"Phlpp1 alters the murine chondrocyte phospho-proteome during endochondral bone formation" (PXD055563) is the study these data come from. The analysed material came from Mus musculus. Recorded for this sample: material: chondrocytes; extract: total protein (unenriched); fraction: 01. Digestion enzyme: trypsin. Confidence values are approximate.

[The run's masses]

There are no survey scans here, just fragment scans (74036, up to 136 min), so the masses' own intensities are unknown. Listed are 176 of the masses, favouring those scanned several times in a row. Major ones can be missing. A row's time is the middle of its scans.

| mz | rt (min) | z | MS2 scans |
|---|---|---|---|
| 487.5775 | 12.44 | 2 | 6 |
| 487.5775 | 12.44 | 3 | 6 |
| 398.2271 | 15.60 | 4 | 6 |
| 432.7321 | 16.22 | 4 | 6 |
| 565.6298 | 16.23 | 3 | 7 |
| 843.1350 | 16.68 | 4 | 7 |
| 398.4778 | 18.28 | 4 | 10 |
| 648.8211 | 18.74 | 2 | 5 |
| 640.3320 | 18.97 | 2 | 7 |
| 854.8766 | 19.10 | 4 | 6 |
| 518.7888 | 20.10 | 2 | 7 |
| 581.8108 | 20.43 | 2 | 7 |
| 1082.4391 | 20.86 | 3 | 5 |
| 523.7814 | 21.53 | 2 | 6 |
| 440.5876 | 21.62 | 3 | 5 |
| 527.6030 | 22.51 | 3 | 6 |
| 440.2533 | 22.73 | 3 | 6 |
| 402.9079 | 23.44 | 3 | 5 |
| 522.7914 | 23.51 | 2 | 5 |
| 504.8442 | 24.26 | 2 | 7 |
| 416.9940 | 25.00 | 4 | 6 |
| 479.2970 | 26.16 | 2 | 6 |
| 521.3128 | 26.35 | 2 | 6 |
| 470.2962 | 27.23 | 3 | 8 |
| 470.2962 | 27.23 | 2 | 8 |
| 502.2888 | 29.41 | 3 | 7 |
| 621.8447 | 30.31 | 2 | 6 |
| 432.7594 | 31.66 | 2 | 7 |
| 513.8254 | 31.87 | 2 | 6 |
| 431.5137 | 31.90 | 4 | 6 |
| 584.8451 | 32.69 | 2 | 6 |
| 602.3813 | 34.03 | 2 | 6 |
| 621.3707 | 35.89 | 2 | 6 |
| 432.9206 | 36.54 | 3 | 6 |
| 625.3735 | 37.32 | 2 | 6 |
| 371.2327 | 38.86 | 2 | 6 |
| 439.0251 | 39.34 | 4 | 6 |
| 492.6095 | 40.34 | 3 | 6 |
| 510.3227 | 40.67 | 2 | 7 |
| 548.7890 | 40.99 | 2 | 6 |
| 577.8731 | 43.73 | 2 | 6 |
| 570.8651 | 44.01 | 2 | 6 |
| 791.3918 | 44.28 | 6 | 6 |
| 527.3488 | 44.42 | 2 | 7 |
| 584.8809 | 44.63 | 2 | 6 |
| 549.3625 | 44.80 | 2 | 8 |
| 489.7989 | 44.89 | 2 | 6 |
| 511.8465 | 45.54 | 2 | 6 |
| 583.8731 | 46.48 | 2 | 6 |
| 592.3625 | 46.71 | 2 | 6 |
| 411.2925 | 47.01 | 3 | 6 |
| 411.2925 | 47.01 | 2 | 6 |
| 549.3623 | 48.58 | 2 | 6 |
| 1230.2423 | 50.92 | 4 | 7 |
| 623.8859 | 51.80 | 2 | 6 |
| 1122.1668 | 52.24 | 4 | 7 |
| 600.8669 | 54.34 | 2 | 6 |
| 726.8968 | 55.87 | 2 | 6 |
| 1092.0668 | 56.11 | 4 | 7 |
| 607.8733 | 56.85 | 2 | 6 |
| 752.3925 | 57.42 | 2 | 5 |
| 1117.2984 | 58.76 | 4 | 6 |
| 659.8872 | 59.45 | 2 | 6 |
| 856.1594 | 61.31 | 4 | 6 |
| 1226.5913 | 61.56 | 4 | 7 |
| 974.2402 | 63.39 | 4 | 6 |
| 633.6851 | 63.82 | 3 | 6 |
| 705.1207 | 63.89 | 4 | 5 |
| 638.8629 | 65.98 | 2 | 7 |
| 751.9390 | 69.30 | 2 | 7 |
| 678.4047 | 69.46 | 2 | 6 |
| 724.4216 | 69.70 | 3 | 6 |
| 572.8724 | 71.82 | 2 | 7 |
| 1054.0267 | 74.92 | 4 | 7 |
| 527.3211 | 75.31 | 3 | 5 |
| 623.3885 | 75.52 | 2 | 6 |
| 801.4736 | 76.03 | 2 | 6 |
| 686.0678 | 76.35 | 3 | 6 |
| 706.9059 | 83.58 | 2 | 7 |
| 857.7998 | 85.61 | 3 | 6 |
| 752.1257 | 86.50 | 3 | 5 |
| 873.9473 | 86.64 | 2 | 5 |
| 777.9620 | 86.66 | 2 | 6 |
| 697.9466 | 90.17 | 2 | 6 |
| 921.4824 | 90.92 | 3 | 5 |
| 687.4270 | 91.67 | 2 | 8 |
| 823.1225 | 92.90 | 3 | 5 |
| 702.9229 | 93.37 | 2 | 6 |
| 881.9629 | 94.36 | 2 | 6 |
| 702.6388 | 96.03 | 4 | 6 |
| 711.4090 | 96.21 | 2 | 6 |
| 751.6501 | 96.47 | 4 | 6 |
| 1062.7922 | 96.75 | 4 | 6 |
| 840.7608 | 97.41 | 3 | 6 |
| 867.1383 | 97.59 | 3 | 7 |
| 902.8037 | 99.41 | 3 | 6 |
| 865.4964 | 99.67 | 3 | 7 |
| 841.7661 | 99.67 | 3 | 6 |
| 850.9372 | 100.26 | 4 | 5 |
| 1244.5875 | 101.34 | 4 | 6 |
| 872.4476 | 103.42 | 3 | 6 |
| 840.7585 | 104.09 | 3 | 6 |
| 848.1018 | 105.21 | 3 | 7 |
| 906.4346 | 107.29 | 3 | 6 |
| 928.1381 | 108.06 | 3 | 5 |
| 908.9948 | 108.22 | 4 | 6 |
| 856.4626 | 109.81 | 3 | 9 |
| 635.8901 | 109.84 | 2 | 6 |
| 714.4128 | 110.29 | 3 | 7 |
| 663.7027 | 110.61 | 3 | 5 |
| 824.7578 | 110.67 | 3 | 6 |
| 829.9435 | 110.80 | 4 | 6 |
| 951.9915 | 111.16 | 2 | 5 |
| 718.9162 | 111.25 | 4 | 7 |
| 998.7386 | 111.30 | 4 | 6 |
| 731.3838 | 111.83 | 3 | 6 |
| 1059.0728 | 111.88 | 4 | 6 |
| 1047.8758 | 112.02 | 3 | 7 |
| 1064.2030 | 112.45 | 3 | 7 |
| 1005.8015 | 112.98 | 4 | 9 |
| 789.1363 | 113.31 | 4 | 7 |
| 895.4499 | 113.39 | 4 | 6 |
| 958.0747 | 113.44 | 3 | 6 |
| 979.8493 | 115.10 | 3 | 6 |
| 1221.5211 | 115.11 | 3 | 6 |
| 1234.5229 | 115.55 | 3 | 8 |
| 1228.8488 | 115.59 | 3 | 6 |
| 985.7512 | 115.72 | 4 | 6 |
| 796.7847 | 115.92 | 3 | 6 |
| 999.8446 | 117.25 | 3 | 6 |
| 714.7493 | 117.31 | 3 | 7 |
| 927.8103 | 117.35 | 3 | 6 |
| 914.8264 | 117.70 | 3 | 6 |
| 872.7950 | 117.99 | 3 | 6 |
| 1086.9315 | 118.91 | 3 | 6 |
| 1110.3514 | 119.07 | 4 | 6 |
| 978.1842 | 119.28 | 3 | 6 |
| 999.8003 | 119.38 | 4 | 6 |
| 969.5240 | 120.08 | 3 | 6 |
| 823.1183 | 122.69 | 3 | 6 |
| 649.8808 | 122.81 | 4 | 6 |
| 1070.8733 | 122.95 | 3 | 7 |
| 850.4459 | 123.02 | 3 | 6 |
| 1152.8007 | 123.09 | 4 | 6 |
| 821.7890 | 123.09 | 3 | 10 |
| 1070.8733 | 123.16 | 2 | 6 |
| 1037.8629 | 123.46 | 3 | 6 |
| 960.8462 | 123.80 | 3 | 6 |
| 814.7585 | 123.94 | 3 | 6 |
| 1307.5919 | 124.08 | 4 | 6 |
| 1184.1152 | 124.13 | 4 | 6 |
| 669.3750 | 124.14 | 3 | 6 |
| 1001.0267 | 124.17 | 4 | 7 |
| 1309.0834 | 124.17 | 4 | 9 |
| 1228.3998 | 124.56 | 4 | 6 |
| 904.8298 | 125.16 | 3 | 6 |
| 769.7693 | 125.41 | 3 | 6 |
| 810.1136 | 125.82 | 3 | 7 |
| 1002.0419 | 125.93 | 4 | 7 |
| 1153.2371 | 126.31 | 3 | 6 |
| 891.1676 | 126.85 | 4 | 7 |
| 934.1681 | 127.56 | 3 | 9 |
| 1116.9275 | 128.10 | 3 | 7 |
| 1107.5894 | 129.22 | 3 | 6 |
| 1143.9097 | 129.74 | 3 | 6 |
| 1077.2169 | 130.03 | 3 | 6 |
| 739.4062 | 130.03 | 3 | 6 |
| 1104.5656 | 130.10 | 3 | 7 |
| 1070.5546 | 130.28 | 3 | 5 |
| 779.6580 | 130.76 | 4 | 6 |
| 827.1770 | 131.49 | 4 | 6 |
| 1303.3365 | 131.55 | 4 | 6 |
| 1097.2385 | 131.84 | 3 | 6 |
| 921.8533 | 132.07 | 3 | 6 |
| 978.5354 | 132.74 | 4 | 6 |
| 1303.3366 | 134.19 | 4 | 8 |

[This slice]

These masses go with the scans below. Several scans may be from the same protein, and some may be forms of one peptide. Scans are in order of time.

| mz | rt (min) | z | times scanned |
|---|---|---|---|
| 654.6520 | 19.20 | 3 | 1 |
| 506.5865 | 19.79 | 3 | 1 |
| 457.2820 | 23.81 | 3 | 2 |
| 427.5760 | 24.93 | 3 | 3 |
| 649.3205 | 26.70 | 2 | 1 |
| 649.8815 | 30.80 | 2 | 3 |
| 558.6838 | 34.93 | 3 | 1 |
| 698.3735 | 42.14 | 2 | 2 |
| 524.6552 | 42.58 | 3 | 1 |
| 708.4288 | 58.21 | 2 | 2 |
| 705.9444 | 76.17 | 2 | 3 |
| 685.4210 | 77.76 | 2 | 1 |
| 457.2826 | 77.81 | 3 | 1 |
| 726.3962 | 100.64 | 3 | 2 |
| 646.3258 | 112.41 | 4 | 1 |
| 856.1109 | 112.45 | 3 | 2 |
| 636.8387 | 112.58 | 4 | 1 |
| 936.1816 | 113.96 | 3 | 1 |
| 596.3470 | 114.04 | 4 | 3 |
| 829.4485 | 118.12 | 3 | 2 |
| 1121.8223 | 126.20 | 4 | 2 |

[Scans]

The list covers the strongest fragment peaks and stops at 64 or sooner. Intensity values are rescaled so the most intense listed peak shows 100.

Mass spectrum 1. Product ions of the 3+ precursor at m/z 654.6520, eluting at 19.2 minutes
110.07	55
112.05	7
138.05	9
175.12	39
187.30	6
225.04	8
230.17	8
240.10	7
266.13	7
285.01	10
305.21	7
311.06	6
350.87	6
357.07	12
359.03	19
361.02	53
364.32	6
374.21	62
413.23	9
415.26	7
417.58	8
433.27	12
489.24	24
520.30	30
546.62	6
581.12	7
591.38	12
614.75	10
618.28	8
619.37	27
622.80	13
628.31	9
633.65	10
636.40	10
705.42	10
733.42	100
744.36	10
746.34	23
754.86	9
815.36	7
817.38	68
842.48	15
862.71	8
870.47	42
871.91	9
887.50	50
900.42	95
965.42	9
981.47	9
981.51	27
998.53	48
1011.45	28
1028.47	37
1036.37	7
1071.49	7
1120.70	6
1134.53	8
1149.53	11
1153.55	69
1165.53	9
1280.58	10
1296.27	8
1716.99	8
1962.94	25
Annotation: 175.12 -> y1 +R, 374.21 -> y3 +AQ, 489.24 -> y4 +D, 618.28 -> y5 +E, 746.34 -> y6 +Q, 817.38 -> y7 +A, 433.27 -> b1 +[+304.2071]-Q, 520.30 -> b2 +S, 619.37 -> b3 +V, 733.42 -> b4 +N, 870.47 -> b5 +H, 998.53 -> b6 +Q, 900.42 -> y8-CH4SO, 1028.47 -> y9-CH4SO, 1165.53 -> y10-CH4SO, 981.51 -> b6-NH3, 591.38 -> a3, 705.42 -> a4, 842.48 -> a5, 981.47 -> precursor^2, 266.13 -> internal HQ, 110.07 -> Imm-H, 305.21 -> tag ion
Shortlist:
#1 [+304.2071]-QSVNHQM[+15.9949]AQEDAQR, 0.99
From: Annexin A7 (Anxa7, Q07076)

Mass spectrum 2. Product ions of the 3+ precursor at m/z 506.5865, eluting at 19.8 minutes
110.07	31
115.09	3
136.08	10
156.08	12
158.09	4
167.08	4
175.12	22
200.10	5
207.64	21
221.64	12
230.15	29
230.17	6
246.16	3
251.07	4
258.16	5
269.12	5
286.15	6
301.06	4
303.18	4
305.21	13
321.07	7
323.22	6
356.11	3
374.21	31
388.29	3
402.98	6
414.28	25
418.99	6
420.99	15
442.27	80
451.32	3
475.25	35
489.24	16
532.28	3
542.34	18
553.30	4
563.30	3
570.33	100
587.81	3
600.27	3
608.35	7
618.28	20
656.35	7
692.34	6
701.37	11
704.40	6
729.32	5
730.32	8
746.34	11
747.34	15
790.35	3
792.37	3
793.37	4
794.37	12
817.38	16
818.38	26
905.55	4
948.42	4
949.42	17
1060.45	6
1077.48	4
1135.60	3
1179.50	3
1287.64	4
Against scan 1, the neutral mass is about 444.20 Da lighter. Shared peaks include scan 1's y1, y3, y4, y5, y6 and y7.
Annotation: 175.12 -> y1 +R, 303.18 -> y2 +Q, 374.21 -> y3 +A, 489.24 -> y4 +D, 618.28 -> y5 +E, 746.34 -> y6 +Q, 817.38 -> y7 +A, 948.42 -> y8 +M, 442.27 -> b1 +[+304.2071]-H, 221.64 -> b1^2, 570.33 -> b2 +Q, 701.37 -> b3 +M, 158.09 -> y1-NH3, 286.15 -> y2-NH3, 600.27 -> y5-H2O, 729.32 -> y6-NH3, 553.30 -> b2-NH3, 414.28 -> a1, 542.34 -> a2, 200.10 -> internal AQ, 110.07 -> Imm-H, 305.21 -> tag ion
Shortlist:
#1 [+304.2071]-HQMAQEDAQR, 0.99
From: Annexin A7 (Anxa7, Q07076)

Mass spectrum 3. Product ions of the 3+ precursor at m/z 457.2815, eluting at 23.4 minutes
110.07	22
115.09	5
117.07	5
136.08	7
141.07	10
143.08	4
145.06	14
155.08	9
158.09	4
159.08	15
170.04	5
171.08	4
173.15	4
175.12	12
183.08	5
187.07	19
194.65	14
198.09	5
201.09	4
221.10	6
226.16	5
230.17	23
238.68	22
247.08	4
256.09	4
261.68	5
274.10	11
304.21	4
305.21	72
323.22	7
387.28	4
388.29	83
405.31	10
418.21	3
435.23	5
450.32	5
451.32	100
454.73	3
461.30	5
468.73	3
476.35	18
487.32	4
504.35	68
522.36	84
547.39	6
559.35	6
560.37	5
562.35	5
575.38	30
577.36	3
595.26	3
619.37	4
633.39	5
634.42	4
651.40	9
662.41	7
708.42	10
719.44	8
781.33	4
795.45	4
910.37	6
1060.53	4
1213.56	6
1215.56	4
Annotation: none
Shortlist: no reliable match

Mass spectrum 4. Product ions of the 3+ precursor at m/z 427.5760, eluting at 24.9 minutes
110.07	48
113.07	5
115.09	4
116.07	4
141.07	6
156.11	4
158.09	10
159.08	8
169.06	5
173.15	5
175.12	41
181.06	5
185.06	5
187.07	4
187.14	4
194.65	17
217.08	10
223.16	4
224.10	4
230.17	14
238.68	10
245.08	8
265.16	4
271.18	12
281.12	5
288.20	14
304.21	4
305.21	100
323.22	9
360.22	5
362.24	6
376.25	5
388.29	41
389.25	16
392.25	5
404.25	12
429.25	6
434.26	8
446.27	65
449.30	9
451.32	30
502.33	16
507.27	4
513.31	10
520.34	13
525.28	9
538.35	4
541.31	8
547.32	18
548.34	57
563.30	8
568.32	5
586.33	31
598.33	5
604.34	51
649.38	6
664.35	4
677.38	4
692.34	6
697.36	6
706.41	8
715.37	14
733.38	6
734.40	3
Annotation: 175.12 -> y1 +R, 288.20 -> y2 +L, 389.25 -> y3 +T, 446.27 -> y4 +G, 547.32 -> y5 +T, 604.34 -> y6 +G, 733.38 -> y7 +E, 548.34 -> b2 +K[+304.2071]D, 677.38 -> b3 +E, 734.40 -> b4 +G, 158.09 -> y1-NH3, 271.18 -> y2-NH3, 429.25 -> y4-NH3, 265.16 -> y5-H2O^2, 586.33 -> y6-H2O, 715.37 -> y7-H2O, 520.34 -> a2, 649.38 -> a3, 706.41 -> a4, 141.07 -> internal GT-H2O, 159.08 -> internal GT, 169.06 -> internal EG-H2O, 187.07 -> internal EG, 217.08 -> internal DE-CO, 245.08 -> internal DE, 305.21 -> tag ion
Shortlist:
#1 K[+304.2071]DEGTGTLR, 0.95
From: Talin-1 (Tln1, P26039)

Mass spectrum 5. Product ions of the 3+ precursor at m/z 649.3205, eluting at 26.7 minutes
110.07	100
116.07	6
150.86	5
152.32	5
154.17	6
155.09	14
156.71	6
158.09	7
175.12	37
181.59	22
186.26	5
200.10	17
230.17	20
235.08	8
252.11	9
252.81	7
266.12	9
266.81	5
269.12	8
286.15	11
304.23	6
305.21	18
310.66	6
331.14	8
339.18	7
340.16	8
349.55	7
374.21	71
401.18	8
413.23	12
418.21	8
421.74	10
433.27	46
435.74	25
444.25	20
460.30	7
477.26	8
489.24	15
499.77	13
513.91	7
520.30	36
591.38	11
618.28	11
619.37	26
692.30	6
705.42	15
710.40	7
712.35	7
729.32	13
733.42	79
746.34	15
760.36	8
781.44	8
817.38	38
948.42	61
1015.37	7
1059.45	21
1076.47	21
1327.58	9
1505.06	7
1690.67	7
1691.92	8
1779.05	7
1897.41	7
Against scan 1, the neutral mass is about 15.99 Da lighter. Recurring here: scan 1's b3, b4, y1, y3, y4, y5, y6 and y7.
Annotation: 175.12 -> y1 +R, 374.21 -> y3 +AQ, 489.24 -> y4 +D, 618.28 -> y5 +E, 746.34 -> y6 +Q, 817.38 -> y7 +A, 948.42 -> y8 +M, 1076.47 -> y9 +Q, 1327.58 -> y11 +NH, 433.27 -> b1 +[+304.2071]-Q, 520.30 -> b2 +S, 619.37 -> b3 +V, 733.42 -> b4 +N, 435.74 -> b5^2 +H, 499.77 -> b6^2 +Q, 158.09 -> y1-NH3, 286.15 -> y2-NH3, 729.32 -> y6-NH3, 1059.45 -> y9-NH3, 591.38 -> a3, 705.42 -> a4, 200.10 -> internal AQ, 252.11 -> internal NH, 266.12 -> internal HQ, 331.14 -> internal QMA, 110.07 -> Imm-H, 305.21 -> tag ion
Shortlist:
#1 [+304.2071]-QSVNHQMAQEDAQR, 0.99
From: Annexin A7 (Anxa7, Q07076)

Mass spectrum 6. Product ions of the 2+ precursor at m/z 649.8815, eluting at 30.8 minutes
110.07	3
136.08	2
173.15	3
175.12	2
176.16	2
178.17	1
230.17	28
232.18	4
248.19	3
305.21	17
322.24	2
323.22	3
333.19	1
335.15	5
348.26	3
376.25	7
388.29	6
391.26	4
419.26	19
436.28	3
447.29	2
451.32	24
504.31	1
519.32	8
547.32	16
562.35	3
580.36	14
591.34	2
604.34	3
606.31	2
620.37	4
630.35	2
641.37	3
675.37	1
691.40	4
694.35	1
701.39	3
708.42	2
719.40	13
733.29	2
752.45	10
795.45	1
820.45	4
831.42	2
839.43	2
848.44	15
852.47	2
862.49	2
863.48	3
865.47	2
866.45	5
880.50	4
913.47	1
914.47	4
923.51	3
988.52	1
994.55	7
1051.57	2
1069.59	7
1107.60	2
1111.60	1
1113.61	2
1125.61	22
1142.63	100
Annotation: 451.32 -> y1 +K[+304.2071], 580.36 -> y2 +E, 708.42 -> y3 +Q, 795.45 -> y4 +S, 852.47 -> y5 +G, 923.51 -> y6 +A, 376.25 -> b1 +[+304.2071]-A, 447.29 -> b2 +A, 504.31 -> b3 +G, 591.34 -> b4 +S, 719.40 -> b5 +Q, 848.44 -> b6 +E, 562.35 -> y2-H2O, 701.39 -> b5-H2O, 831.42 -> b6-NH3, 348.26 -> a1, 691.40 -> a5, 820.45 -> a6, 641.37 -> precursor-NH3^2, 305.21 -> tag ion
Shortlist:
#1 [+304.2071]-AAGSQEK[+304.2071], 0.99
From: Talin-1 (Tln1, P26039)

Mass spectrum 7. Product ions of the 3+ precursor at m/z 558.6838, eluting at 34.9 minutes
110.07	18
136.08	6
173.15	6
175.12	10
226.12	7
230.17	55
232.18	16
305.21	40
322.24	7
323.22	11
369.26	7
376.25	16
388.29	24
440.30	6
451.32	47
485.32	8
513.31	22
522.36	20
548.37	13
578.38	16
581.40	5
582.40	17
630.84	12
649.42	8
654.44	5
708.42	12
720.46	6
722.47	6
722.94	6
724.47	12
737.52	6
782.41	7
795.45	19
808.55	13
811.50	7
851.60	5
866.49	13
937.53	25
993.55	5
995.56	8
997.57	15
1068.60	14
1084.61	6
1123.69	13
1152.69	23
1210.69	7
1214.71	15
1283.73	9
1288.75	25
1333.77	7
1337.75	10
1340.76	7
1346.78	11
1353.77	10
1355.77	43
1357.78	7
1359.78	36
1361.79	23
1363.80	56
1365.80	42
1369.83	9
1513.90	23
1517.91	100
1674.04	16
Annotation: 451.32 -> y1 +K[+304.2071], 522.36 -> y2 +A, 708.42 -> y4 +GE, 795.45 -> y5 +S, 866.49 -> y6 +A, 937.53 -> y7 +A, 737.52 -> b1 +[+304.2071]-K[+304.2071], 369.26 -> b1^2, 808.55 -> b2 +A, 440.30 -> b3^2 +A, 1152.69 -> b6 +SGE, 851.60 -> a3, 1674.04 -> precursor, 305.21 -> tag ion
Shortlist:
#1 [+304.2071]-K[+304.2071]AASGEAK[+304.2071], 0.90

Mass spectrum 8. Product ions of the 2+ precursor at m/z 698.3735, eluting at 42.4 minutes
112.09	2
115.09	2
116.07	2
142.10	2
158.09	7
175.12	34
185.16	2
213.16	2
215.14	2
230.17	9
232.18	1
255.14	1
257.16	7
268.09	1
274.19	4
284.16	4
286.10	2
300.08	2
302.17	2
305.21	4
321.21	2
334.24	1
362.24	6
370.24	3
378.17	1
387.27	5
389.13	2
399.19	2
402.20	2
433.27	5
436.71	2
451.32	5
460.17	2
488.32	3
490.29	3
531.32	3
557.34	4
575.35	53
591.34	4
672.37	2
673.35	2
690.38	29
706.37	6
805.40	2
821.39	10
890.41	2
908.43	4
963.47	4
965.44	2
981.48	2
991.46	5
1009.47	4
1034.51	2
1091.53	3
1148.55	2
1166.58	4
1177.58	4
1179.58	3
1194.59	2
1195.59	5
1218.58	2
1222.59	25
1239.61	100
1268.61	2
Annotation: 175.12 -> y1 +R, 274.19 -> y2 +V, 387.27 -> y3 +L, 488.32 -> y4 +T, 575.35 -> y5 +S, 690.38 -> y6 +D, 805.40 -> y7 +D, 963.47 -> y9 +GT, 1034.51 -> y10 +A, 362.24 -> b1 +[+304.2071]-G, 433.27 -> b2 +A, 490.29 -> b3 +G, 591.34 -> b4 +T, 706.37 -> b5 +D, 821.39 -> b6 +D, 908.43 -> b7 +S, 1009.47 -> b8 +T, 158.09 -> y1-NH3, 257.16 -> y2-NH3, 370.24 -> y3-NH3, 557.34 -> y5-H2O, 672.37 -> y6-H2O, 673.35 -> y6-NH3, 890.41 -> b7-H2O, 991.46 -> b8-H2O, 334.24 -> a1, 981.48 -> a8, 185.16 -> internal LV-CO, 213.16 -> internal LV, 215.14 -> internal TL, 284.16 -> internal STL-H2O, 302.17 -> internal STL, 389.13 -> internal GTDD, 112.09 -> Imm-R-NH3, 305.21 -> tag ion
Shortlist:
#1 [+304.2071]-GAGTDDSTLVR, 0.99
From: Annexin A7 (Anxa7, Q07076)

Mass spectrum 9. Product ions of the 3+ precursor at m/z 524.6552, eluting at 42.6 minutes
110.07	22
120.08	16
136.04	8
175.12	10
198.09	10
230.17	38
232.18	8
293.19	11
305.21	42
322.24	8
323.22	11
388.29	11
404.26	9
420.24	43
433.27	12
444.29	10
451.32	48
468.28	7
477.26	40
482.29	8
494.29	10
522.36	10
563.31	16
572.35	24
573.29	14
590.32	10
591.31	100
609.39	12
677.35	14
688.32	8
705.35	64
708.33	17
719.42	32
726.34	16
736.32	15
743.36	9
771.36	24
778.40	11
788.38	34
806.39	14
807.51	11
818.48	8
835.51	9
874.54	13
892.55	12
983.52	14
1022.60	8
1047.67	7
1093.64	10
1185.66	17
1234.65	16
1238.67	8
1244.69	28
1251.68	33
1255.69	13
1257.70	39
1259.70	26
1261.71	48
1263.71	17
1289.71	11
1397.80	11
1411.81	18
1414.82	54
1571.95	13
Annotation: 451.32 -> y1 +K[+304.2071], 522.36 -> y2 +A, 609.39 -> y3 +S, 835.51 -> b4, 482.29 -> b5^2 +Q, 1093.64 -> y7-H2O, 572.35 -> b2-NH3, 719.42 -> b3-NH3, 818.48 -> b4-NH3, 807.51 -> a4, 1571.95 -> precursor, 120.08 -> Imm-F, 305.21 -> tag ion
Shortlist:
#1 [+304.2071]-RQFVQSAK[+304.2071], 0.90
From: Talin-1 (Tln1, P26039)

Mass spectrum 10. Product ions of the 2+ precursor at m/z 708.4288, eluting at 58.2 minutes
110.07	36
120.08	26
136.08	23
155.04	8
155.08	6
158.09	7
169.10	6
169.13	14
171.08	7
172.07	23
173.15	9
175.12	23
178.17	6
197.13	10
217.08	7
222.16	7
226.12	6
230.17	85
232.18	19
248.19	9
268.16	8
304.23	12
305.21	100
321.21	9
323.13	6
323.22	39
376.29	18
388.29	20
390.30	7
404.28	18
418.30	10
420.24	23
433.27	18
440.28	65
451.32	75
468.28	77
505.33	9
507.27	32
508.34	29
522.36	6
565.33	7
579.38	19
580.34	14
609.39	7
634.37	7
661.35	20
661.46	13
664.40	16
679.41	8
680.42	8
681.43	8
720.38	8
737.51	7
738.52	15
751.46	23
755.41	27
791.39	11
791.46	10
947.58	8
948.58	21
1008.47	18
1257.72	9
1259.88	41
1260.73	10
Against scan 9, this peptide measures about 156.10 Da lighter. Shared peaks include that scan's y1, y2 and y3. Moved by the same mass: that scan's b4 to 679.41 (b3 here).
Annotation: 451.32 -> y1 +K[+304.2071], 522.36 -> y2 +A, 609.39 -> y3 +S, 433.27 -> b1 +[+304.2071]-Q, 580.34 -> b2 +F, 679.41 -> b3 +V, 505.33 -> y2-NH3, 120.08 -> Imm-F, 305.21 -> tag ion
Shortlist:
#1 [+304.2071]-QFVQSAK[+304.2071], 0.90
From: Talin-1 (Tln1, P26039)

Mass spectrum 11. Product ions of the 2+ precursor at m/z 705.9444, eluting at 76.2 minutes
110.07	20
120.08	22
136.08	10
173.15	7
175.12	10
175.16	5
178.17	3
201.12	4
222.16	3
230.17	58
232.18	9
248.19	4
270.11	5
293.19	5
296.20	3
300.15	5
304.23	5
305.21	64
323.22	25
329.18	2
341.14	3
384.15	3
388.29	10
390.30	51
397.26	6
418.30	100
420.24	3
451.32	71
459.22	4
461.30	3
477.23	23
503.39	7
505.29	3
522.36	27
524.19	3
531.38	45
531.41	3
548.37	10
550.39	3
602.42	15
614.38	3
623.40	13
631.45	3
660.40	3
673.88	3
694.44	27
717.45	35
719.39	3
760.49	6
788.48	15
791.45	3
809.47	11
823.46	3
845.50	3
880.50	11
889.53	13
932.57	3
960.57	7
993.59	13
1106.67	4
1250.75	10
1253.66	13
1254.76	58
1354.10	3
Annotation: 451.32 -> y1 +K[+304.2071], 522.36 -> y2 +A, 623.40 -> y3 +T, 694.44 -> y4 +A, 809.47 -> y5 +D, 880.50 -> y6 +A, 993.59 -> y7 +L, 418.30 -> b1 +[+304.2071]-I, 531.38 -> b2 +L, 602.42 -> b3 +A, 717.45 -> b4 +D, 788.48 -> b5 +A, 889.53 -> b6 +T, 960.57 -> b7 +A, 791.45 -> y5-H2O, 390.30 -> a1, 503.39 -> a2, 760.49 -> a5, 932.57 -> a7, 300.15 -> internal LAD, 305.21 -> tag ion
Shortlist:
#1 [+304.2071]-ILADATAK[+304.2071], 0.99
From: Talin-1 (Tln1, P26039)

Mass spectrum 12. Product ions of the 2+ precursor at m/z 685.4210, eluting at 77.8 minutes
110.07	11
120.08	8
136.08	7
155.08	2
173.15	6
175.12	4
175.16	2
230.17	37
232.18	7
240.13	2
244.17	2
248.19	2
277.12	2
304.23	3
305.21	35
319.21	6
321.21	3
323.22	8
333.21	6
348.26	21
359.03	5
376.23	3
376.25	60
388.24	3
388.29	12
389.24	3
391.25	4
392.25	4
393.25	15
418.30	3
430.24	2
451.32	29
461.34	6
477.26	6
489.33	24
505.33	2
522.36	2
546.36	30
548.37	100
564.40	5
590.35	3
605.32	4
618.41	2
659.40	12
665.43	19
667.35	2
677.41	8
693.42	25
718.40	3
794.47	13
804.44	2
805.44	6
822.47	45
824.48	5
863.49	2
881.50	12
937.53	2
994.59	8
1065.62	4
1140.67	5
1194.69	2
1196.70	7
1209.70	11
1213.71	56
Annotation: 451.32 -> y1 +K[+304.2071], 548.37 -> y2 +P, 677.41 -> y3 +E, 824.48 -> y4 +F, 881.50 -> y5 +G, 994.59 -> y6 +L, 376.25 -> b1 +[+304.2071]-A, 489.33 -> b2 +L, 546.36 -> b3 +G, 693.42 -> b4 +F, 822.47 -> b5 +E, 659.40 -> y3-H2O, 863.49 -> y5-H2O, 348.26 -> a1, 461.34 -> a2, 665.43 -> a4, 794.47 -> a5, 277.12 -> internal FE, 120.08 -> Imm-F, 305.21 -> tag ion
Shortlist:
#1 [+304.2071]-ALGFEPK[+304.2071], 0.99
From: Centrin-2 (Cetn2, Q9R1K9) (or a close relative)

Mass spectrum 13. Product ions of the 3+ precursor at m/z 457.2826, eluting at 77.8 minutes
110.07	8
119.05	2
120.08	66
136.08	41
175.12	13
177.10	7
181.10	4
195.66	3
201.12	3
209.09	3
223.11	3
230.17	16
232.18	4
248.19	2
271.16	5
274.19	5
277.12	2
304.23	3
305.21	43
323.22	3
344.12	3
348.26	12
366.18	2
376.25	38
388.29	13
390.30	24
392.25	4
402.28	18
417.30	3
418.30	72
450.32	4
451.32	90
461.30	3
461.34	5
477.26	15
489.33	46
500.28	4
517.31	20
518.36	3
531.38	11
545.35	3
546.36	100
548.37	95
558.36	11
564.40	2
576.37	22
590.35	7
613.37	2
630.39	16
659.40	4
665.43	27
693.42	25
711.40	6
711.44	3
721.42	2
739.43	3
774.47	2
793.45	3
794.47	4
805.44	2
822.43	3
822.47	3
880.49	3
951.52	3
The same neutral mass as scan 12, in a different charge state and at about the same time. The peaks in common include scan 12's b1, b2, b3, b4, b5, y1 and y2.
Annotation: 451.32 -> y1 +K[+304.2071], 548.37 -> y2 +P, 376.25 -> b1 +[+304.2071]-A, 489.33 -> b2 +L, 546.36 -> b3 +G, 693.42 -> b4 +F, 822.47 -> b5 +E, 659.40 -> y3-H2O, 348.26 -> a1, 461.34 -> a2, 518.36 -> a3, 665.43 -> a4, 794.47 -> a5, 277.12 -> internal FE, 120.08 -> Imm-F, 305.21 -> tag ion
Shortlist:
#1 [+304.2071]-ALGFEPK[+304.2071], 0.98
From: Centrin-2 (Cetn2, Q9R1K9) (or a close relative)

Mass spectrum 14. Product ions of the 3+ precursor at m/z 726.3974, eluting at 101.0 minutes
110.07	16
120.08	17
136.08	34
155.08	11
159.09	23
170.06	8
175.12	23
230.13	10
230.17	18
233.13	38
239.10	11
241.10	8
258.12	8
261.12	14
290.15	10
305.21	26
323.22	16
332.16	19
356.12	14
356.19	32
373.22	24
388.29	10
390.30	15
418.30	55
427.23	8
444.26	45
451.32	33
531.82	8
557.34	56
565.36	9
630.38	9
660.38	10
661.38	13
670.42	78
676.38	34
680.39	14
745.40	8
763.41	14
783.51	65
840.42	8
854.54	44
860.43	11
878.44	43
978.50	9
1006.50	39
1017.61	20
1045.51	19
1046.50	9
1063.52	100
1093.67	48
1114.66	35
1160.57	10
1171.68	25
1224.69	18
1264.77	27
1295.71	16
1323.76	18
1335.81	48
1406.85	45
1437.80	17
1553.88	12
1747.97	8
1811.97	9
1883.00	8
Annotation: 175.12 -> y1 +R, 373.22 -> y3 +PT, 444.26 -> y4 +A, 557.34 -> y5 +L, 670.42 -> y6 +I, 783.51 -> y7 +I, 854.54 -> y8 +A, 1017.61 -> y9 +Y, 1114.66 -> y10 +P, 1171.68 -> y11 +G, 418.30 -> b1 +[+304.2071]-I, 676.38 -> b3 +EE, 763.41 -> b4 +S, 878.44 -> b5 +D, 1006.50 -> b6 +Q, 1063.52 -> b7 +G, 1160.57 -> b8 +P, 356.19 -> y3-NH3, 427.23 -> y4-NH3, 745.40 -> b4-H2O, 860.43 -> b5-H2O, 1045.51 -> b7-H2O, 1046.50 -> b7-NH3, 390.30 -> a1, 978.50 -> a6, 155.08 -> internal GP, 233.13 -> internal PY-CO, 261.12 -> internal PY, 332.16 -> internal PYA, 136.08 -> Imm-Y, 305.21 -> tag ion
Shortlist:
#1 [+304.2071]-IEESDQGPYAIILAPTR, 0.99
From: Probable ATP-dependent RNA helicase DDX23 (Ddx23, D3Z0M9)

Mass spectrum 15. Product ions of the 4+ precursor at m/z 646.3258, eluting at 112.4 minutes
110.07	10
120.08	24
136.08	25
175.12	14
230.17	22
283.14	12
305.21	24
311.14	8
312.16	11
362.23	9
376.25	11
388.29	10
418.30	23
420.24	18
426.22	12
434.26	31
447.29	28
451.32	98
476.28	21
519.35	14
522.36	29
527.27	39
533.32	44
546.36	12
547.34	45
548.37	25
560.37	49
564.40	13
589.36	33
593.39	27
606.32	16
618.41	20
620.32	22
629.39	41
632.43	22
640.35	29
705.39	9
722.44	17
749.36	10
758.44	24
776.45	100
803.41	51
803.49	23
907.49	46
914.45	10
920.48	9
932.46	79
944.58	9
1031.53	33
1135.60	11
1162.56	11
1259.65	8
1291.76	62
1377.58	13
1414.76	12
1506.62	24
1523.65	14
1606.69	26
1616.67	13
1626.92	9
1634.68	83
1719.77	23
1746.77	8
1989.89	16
Annotation: 451.32 -> y1 +K[+304.2071], 522.36 -> y2 +A, 593.39 -> y3 +A, 722.44 -> y4 +E, 434.26 -> b1 +[+304.2071]-E, 620.32 -> b3 +AD, 749.36 -> b4 +E, 1377.58 -> b9, 1506.62 -> b10 +E, 1634.68 -> b11 +Q, 1989.89 -> b14 +ILE, 1616.67 -> b11-H2O, 1606.69 -> a11, 120.08 -> Imm-F, 305.21 -> tag ion
Shortlist:
#1 [+304.2071]-EADESLNFEEQILEAAK[+304.2071], carrying a calcium ion in place of two protons (+37.947 Da) at an undetermined site, 0.90
From: Talin-1 (Tln1, P26039)

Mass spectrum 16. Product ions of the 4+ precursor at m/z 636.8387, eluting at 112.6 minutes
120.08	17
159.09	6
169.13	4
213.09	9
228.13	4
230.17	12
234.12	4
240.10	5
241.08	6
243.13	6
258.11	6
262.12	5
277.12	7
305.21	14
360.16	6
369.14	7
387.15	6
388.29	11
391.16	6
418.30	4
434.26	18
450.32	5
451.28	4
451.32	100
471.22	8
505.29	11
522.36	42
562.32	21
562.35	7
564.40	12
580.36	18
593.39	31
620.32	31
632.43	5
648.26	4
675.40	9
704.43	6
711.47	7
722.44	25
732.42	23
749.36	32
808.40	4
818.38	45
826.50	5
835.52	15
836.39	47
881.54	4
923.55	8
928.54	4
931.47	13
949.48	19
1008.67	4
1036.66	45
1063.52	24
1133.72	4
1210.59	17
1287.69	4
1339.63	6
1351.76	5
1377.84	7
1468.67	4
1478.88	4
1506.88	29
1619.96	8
Compared with scan 15, the neutral mass is about 37.95 Da lighter. Shared peaks include scan 15's b1, b3, b4, y1, y2, y3 and y4. Moved by the same mass: that scan's b9 to 1339.63, b10 to 1468.67.
Annotation: 451.32 -> y1 +K[+304.2071], 522.36 -> y2 +A, 593.39 -> y3 +A, 722.44 -> y4 +E, 835.52 -> y5 +L, 434.26 -> b1 +[+304.2071]-E, 505.29 -> b2 +A, 620.32 -> b3 +D, 749.36 -> b4 +E, 836.39 -> b5 +S, 949.48 -> b6 +L, 1063.52 -> b7 +N, 1210.59 -> b8 +F, 1339.63 -> b9 +E, 1468.67 -> b10 +E, 704.43 -> y4-H2O, 818.38 -> b5-H2O, 931.47 -> b6-H2O, 808.40 -> a5, 228.13 -> internal LN, 234.12 -> internal NF-CO, 240.10 -> internal EQ-H2O, 243.13 -> internal LE, 258.11 -> internal EQ, 262.12 -> internal NF, 277.12 -> internal FE, 369.14 -> internal EEQ-H2O, 387.15 -> internal EEQ, 391.16 -> internal NFE, 120.08 -> Imm-F, 305.21 -> tag ion
Shortlist:
#1 [+304.2071]-EADESLNFEEQILEAAK[+304.2071], 0.99
From: Talin-1 (Tln1, P26039)
Apparently also in the isolation window: [+304.2071]-GIEK[+304.2071]PPFELPDFIK[+304.2071] (4+), giving 564.40 -> y2, 711.47 -> y3, 826.50 -> y4, 923.55 -> y5, 1036.66 -> b4, 1133.72 -> b5, 1377.84 -> b7, 1506.88 -> b8, 1619.96 -> b9

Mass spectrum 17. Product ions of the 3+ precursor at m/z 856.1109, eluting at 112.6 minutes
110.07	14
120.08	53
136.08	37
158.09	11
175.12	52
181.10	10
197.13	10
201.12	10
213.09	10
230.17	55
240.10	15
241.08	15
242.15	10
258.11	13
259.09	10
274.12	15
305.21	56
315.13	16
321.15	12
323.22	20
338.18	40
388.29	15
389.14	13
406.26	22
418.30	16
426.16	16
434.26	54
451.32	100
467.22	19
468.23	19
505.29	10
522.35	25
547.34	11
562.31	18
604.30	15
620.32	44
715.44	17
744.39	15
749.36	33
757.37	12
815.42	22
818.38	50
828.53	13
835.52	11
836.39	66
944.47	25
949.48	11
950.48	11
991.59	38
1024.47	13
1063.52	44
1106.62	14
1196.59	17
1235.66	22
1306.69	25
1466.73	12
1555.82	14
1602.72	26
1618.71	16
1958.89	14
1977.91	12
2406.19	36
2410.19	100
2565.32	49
Relative to scan 16, this peptide measures about 21.99 Da heavier. The peaks in common include scan 16's b3, b4, b5, b6, b7, y1, y2 and y5.
Annotation: 451.32 -> y1 +K[+304.2071], 522.35 -> y2 +A, 835.52 -> y5 +LEA, 434.26 -> b1 +[+304.2071]-E, 505.29 -> b2 +A, 620.32 -> b3 +D, 749.36 -> b4 +E, 836.39 -> b5 +S, 949.48 -> b6 +L, 1063.52 -> b7 +N, 1618.71 -> b11, 818.38 -> b5-H2O, 406.26 -> a1, 120.08 -> Imm-F, 305.21 -> tag ion, 950.48 -> b6 iso1
Shortlist:
#1 [+304.2071]-EADESLNFEEQILEAAK[+304.2071] with a sodium ion in place of a proton (+21.982 Da) (unlocalised), 0.90
From: Talin-1 (Tln1, P26039)

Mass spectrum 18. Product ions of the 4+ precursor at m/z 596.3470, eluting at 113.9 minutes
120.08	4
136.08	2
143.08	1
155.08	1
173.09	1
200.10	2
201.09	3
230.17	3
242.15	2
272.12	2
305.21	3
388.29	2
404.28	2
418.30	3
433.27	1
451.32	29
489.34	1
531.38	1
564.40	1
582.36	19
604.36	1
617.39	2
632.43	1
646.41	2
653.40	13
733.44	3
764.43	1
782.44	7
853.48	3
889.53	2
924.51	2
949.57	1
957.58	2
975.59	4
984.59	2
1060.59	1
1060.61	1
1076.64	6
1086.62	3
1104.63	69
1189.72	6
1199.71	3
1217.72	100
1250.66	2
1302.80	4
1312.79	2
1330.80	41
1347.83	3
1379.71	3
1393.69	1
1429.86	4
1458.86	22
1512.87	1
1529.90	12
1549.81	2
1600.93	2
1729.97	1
Annotation: 451.32 -> y1 +K[+304.2071], 582.36 -> y2 +M, 653.40 -> y3 +A, 782.44 -> y4 +E, 853.48 -> y5 +A, 924.51 -> y6 +A, 975.59 -> b7, 1104.63 -> b8 +E, 1217.72 -> b9 +L, 1330.80 -> b10 +I, 1458.86 -> b11 +Q, 1529.90 -> b12 +A, 1600.93 -> b13 +A, 1729.97 -> b14 +E, 764.43 -> y4-H2O, 957.58 -> b7-H2O, 1086.62 -> b8-H2O, 1199.71 -> b9-H2O, 1312.79 -> b10-H2O, 1512.87 -> b12-NH3, 1076.64 -> a8, 1189.72 -> a9, 1302.80 -> a10, 143.08 -> internal AA, 173.09 -> internal AE-CO, 200.10 -> internal QA, 201.09 -> internal AE, 242.15 -> internal IQ, 272.12 -> internal AAE, 305.21 -> tag ion
Shortlist:
#1 [+304.2071]-RVAGSVTELIQAAEAMK[+304.2071], 0.99
From: Talin-1 (Tln1, P26039)

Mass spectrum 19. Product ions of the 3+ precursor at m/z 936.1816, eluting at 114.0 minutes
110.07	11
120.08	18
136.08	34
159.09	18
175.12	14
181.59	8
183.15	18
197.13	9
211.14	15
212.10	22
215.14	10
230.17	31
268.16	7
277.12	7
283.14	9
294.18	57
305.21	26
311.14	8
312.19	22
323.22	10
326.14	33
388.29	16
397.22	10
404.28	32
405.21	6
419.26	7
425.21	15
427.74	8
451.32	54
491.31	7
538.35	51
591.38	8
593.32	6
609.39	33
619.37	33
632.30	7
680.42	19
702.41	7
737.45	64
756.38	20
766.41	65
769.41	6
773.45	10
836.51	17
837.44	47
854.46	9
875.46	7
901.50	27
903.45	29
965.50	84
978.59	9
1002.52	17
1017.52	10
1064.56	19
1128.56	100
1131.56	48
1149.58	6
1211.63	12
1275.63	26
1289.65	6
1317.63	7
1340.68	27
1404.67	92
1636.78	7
Annotation: 451.32 -> y1 +K[+304.2071], 538.35 -> y2 +S, 609.39 -> y3 +A, 680.42 -> y4 +A, 737.45 -> y5 +G, 836.51 -> y6 +V, 978.59 -> y8 +AA, 404.28 -> b1 +[+304.2071]-V, 491.31 -> b2 +S, 619.37 -> b3 +Q, 766.41 -> b4 +M[+15.9949], 837.44 -> b5 +A, 965.50 -> b6 +Q, 1128.56 -> b7 +Y, 1275.63 -> b8 +F, 1404.67 -> b9 +E, 702.41 -> b4-CH4SO, 773.45 -> b5-CH4SO, 901.50 -> b6-CH4SO, 1064.56 -> b7-CH4SO, 1211.63 -> b8-CH4SO, 1340.68 -> b9-CH4SO, 591.38 -> a3, 183.15 -> internal PL-CO, 197.13 -> internal LT-H2O, 211.14 -> internal PL, 215.14 -> internal LT, 277.12 -> internal FE, 283.14 -> internal YF-CO, 294.18 -> internal PLT-H2O, 311.14 -> internal YF, 312.19 -> internal PLT, 120.08 -> Imm-F, 136.08 -> Imm-Y, 305.21 -> tag ion
Shortlist:
#1 [+304.2071]-VSQM[+15.9949]AQYFEPLTLAAVGAASK[+304.2071], 0.99
From: Talin-1 (Tln1, P26039)

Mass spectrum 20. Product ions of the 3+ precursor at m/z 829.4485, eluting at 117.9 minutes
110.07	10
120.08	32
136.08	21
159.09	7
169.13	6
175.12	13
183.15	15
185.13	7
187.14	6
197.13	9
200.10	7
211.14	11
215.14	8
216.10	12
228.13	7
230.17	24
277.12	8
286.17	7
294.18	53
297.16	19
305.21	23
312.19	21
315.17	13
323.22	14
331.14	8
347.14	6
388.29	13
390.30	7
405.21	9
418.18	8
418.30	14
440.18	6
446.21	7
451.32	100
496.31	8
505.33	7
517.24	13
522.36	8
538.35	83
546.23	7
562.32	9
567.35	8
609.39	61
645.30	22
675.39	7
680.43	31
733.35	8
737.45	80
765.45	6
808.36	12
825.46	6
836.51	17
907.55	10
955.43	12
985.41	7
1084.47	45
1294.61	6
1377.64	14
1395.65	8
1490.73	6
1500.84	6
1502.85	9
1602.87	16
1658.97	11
Against scan 19, the neutral mass is about 320.20 Da lighter. The peaks in common include scan 19's y1, y2, y3, y4, y5 and y6. Shifted by that mass: scan 19's b4 to 446.21, b5 to 517.24, b6 to 645.30, b7 to 808.36, b8 to 955.43.
Annotation: 451.32 -> y1 +K[+304.2071], 538.35 -> y2 +S, 609.39 -> y3 +A, 680.43 -> y4 +A, 737.45 -> y5 +G, 836.51 -> y6 +V, 907.55 -> y7 +A, 315.17 -> b3 +VSQ, 446.21 -> b4 +M, 517.24 -> b5 +A, 645.30 -> b6 +Q, 808.36 -> b7 +Y, 955.43 -> b8 +F, 1084.47 -> b9 +E, 1294.61 -> b11 +PL, 1395.65 -> b12 +T, 297.16 -> b3-H2O, 1377.64 -> b12-H2O, 1490.73 -> b13-H2O, 183.15 -> internal PL-CO, 185.13 -> internal LA, 187.14 -> internal LT-CO, 197.13 -> internal LT-H2O, 200.10 -> internal AQ, 211.14 -> internal PL, 215.14 -> internal LT, 216.10 -> internal SQ, 228.13 -> internal AVG, 277.12 -> internal FE, 286.17 -> internal TLA, 294.18 -> internal PLT-H2O, 312.19 -> internal PLT, 331.14 -> internal QMA, 347.14 -> internal SQM, 418.18 -> internal SQMA, 440.18 -> internal YFE, 496.31 -> internal PLTLA, 567.35 -> internal PLTLAA, 120.08 -> Imm-F, 136.08 -> Imm-Y, 305.21 -> tag ion
Shortlist:
#1 VSQMAQYFEPLTLAAVGAASK[+304.2071], 0.99
From: Talin-1 (Tln1, P26039)

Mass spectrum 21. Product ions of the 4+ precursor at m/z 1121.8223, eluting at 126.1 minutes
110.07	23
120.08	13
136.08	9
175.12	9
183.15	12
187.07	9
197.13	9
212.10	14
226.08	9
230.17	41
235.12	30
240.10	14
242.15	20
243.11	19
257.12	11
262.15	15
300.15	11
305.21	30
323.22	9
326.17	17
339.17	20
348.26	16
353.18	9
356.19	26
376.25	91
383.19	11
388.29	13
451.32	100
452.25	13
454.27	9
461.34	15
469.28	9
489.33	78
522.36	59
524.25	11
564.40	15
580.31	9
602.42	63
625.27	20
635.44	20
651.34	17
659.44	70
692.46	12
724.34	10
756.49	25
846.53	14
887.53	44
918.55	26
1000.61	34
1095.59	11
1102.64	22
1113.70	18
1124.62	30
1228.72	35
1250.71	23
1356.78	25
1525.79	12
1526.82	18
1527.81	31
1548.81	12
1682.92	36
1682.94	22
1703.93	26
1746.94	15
Annotation: 451.32 -> y1 +K[+304.2071], 522.36 -> y2 +A, 635.44 -> y3 +L, 1746.94 -> y12, 243.11 -> b2 +QN, 356.19 -> b3 +L, 469.28 -> b4 +L, 846.53 -> y5-CH4SO, 1682.94 -> y12-CH4SO, 226.08 -> b2-NH3, 339.17 -> b3-NH3, 452.25 -> b4-NH3, 580.31 -> b5-NH3, 651.34 -> b6-NH3, 257.12 -> internal GQA, 300.15 -> internal GEL, 625.27 -> internal PHFQD, 724.34 -> internal PHFQDV, 110.07 -> Imm-H, 120.08 -> Imm-F, 305.21 -> tag ion
Shortlist:
#1 QNLLQAAGNVGQASGELLQQIGESDTDPHFQDVLM[+15.9949]QLAK[+304.2071], 0.50
#2 QNLLQAAGNVGQASGELLQQIGESDTDP[+15.9949]HFQDVLMQLAK[+304.2071], 0.05
Same sequence; the site is what is uncertain.
From: Talin-1 (Tln1, P26039), if the peptide is right

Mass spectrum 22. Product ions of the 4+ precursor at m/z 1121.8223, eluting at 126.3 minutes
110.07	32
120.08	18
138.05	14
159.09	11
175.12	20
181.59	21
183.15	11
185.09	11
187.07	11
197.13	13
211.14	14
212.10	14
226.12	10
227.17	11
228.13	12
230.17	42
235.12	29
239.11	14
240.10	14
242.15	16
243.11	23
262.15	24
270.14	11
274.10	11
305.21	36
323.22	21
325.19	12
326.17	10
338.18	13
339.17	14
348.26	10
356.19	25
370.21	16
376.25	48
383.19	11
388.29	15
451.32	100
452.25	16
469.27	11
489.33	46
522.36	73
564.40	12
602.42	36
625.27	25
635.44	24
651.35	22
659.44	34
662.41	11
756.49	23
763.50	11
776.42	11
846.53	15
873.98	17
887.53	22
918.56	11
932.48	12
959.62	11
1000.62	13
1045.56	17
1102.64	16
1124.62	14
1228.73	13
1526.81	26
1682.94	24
Annotation: 451.32 -> y1 +K[+304.2071], 522.36 -> y2 +A, 635.44 -> y3 +L, 763.50 -> y4 +Q, 873.98 -> y12^2, 243.11 -> b2 +QN, 356.19 -> b3 +L, 469.27 -> b4 +L, 846.53 -> y5-CH4SO, 959.62 -> y6-CH4SO, 338.18 -> b3-H2O, 339.17 -> b3-NH3, 452.25 -> b4-NH3, 651.35 -> b6-NH3, 274.10 -> internal SGE, 370.21 -> internal LQQ, 625.27 -> internal PHFQD, 110.07 -> Imm-H, 120.08 -> Imm-F, 305.21 -> tag ion
Shortlist:
#1 QNLLQAAGNVGQASGELLQQIGESDTDPHFQDVLM[+15.9949]QLAK[+304.2071], 0.45
#2 QNLLQAAGNVGQASGELLQQIGESDTDP[+15.9949]HFQDVLMQLAK[+304.2071], 0.05
#3 QNLLQAAGNVGQASGELLQQIGESDTDPH[+15.9949]FQDVLMQLAK[+304.2071], 0.05
Same sequence; the site is what is uncertain.
From: Talin-1 (Tln1, P26039), if the peptide is right

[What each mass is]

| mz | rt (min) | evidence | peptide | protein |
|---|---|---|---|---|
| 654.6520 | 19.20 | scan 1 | [+304.2071]-QSVNHQM[+15.9949]AQEDAQR | Anxa7 |
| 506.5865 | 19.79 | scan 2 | [+304.2071]-HQMAQEDAQR | Anxa7 |
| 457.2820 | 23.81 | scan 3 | unknown | - |
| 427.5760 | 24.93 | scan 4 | K[+304.2071]DEGTGTLR | Tln1 |
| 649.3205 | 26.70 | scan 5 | [+304.2071]-QSVNHQMAQEDAQR | Anxa7 |
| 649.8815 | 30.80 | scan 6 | [+304.2071]-AAGSQEK[+304.2071] | Tln1 |
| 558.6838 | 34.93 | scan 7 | [+304.2071]-K[+304.2071]AASGEAK[+304.2071] | - |
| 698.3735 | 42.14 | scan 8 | [+304.2071]-GAGTDDSTLVR | Anxa7 |
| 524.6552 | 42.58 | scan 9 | [+304.2071]-RQFVQSAK[+304.2071] | Tln1 |
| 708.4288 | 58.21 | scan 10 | [+304.2071]-QFVQSAK[+304.2071] | Tln1 |
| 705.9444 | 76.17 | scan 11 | [+304.2071]-ILADATAK[+304.2071] | Tln1 |
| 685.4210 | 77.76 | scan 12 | [+304.2071]-ALGFEPK[+304.2071] | Cetn2 (or a close relative) |
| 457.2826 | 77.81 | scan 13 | [+304.2071]-ALGFEPK[+304.2071] | Cetn2 (or a close relative) |
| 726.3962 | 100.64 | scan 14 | [+304.2071]-IEESDQGPYAIILAPTR | Ddx23 |
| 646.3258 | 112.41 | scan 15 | [+304.2071]-EADESLNFEEQILEAAK[+304.2071] and a calcium ion in place of two protons (+37.947 Da), position not fixed by the fragments | Tln1 |
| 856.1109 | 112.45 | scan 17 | [+304.2071]-EADESLNFEEQILEAAK[+304.2071], carrying a sodium ion in place of a proton (+21.982 Da) at an undetermined site | Tln1 |
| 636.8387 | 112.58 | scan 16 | [+304.2071]-EADESLNFEEQILEAAK[+304.2071] | Tln1 |
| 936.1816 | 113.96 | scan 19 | [+304.2071]-VSQM[+15.9949]AQYFEPLTLAAVGAASK[+304.2071] | Tln1 |
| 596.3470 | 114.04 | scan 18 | [+304.2071]-RVAGSVTELIQAAEAMK[+304.2071] | Tln1 |
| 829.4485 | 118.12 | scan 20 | VSQMAQYFEPLTLAAVGAASK[+304.2071] | Tln1 |
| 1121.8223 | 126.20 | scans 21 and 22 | QNLLQAAGNVGQASGELLQQIGESDTDPHFQDVLM[+15.9949]QLAK[+304.2071] (only a guess) | Tln1, if the peptide is right |

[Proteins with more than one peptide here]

- Scans 1, 2, 5 and 8: 3 peptides of Annexin A7 (Anxa7, Q07076). These scans cover residues 310-323 and 406-416 of its 463 residues.
- Scans 4, 6, 9, 10, 11, 15, 16, 17, 18, 19 and 20: 8 peptides of Talin-1 (Tln1, P26039). These scans cover residues 138-146, 862-869, 1523-1530, 1731-1751, 2037-2043, 2275-2291 and 2334-2350 of its 2541 residues. Scans 21 and 22 may belong here too.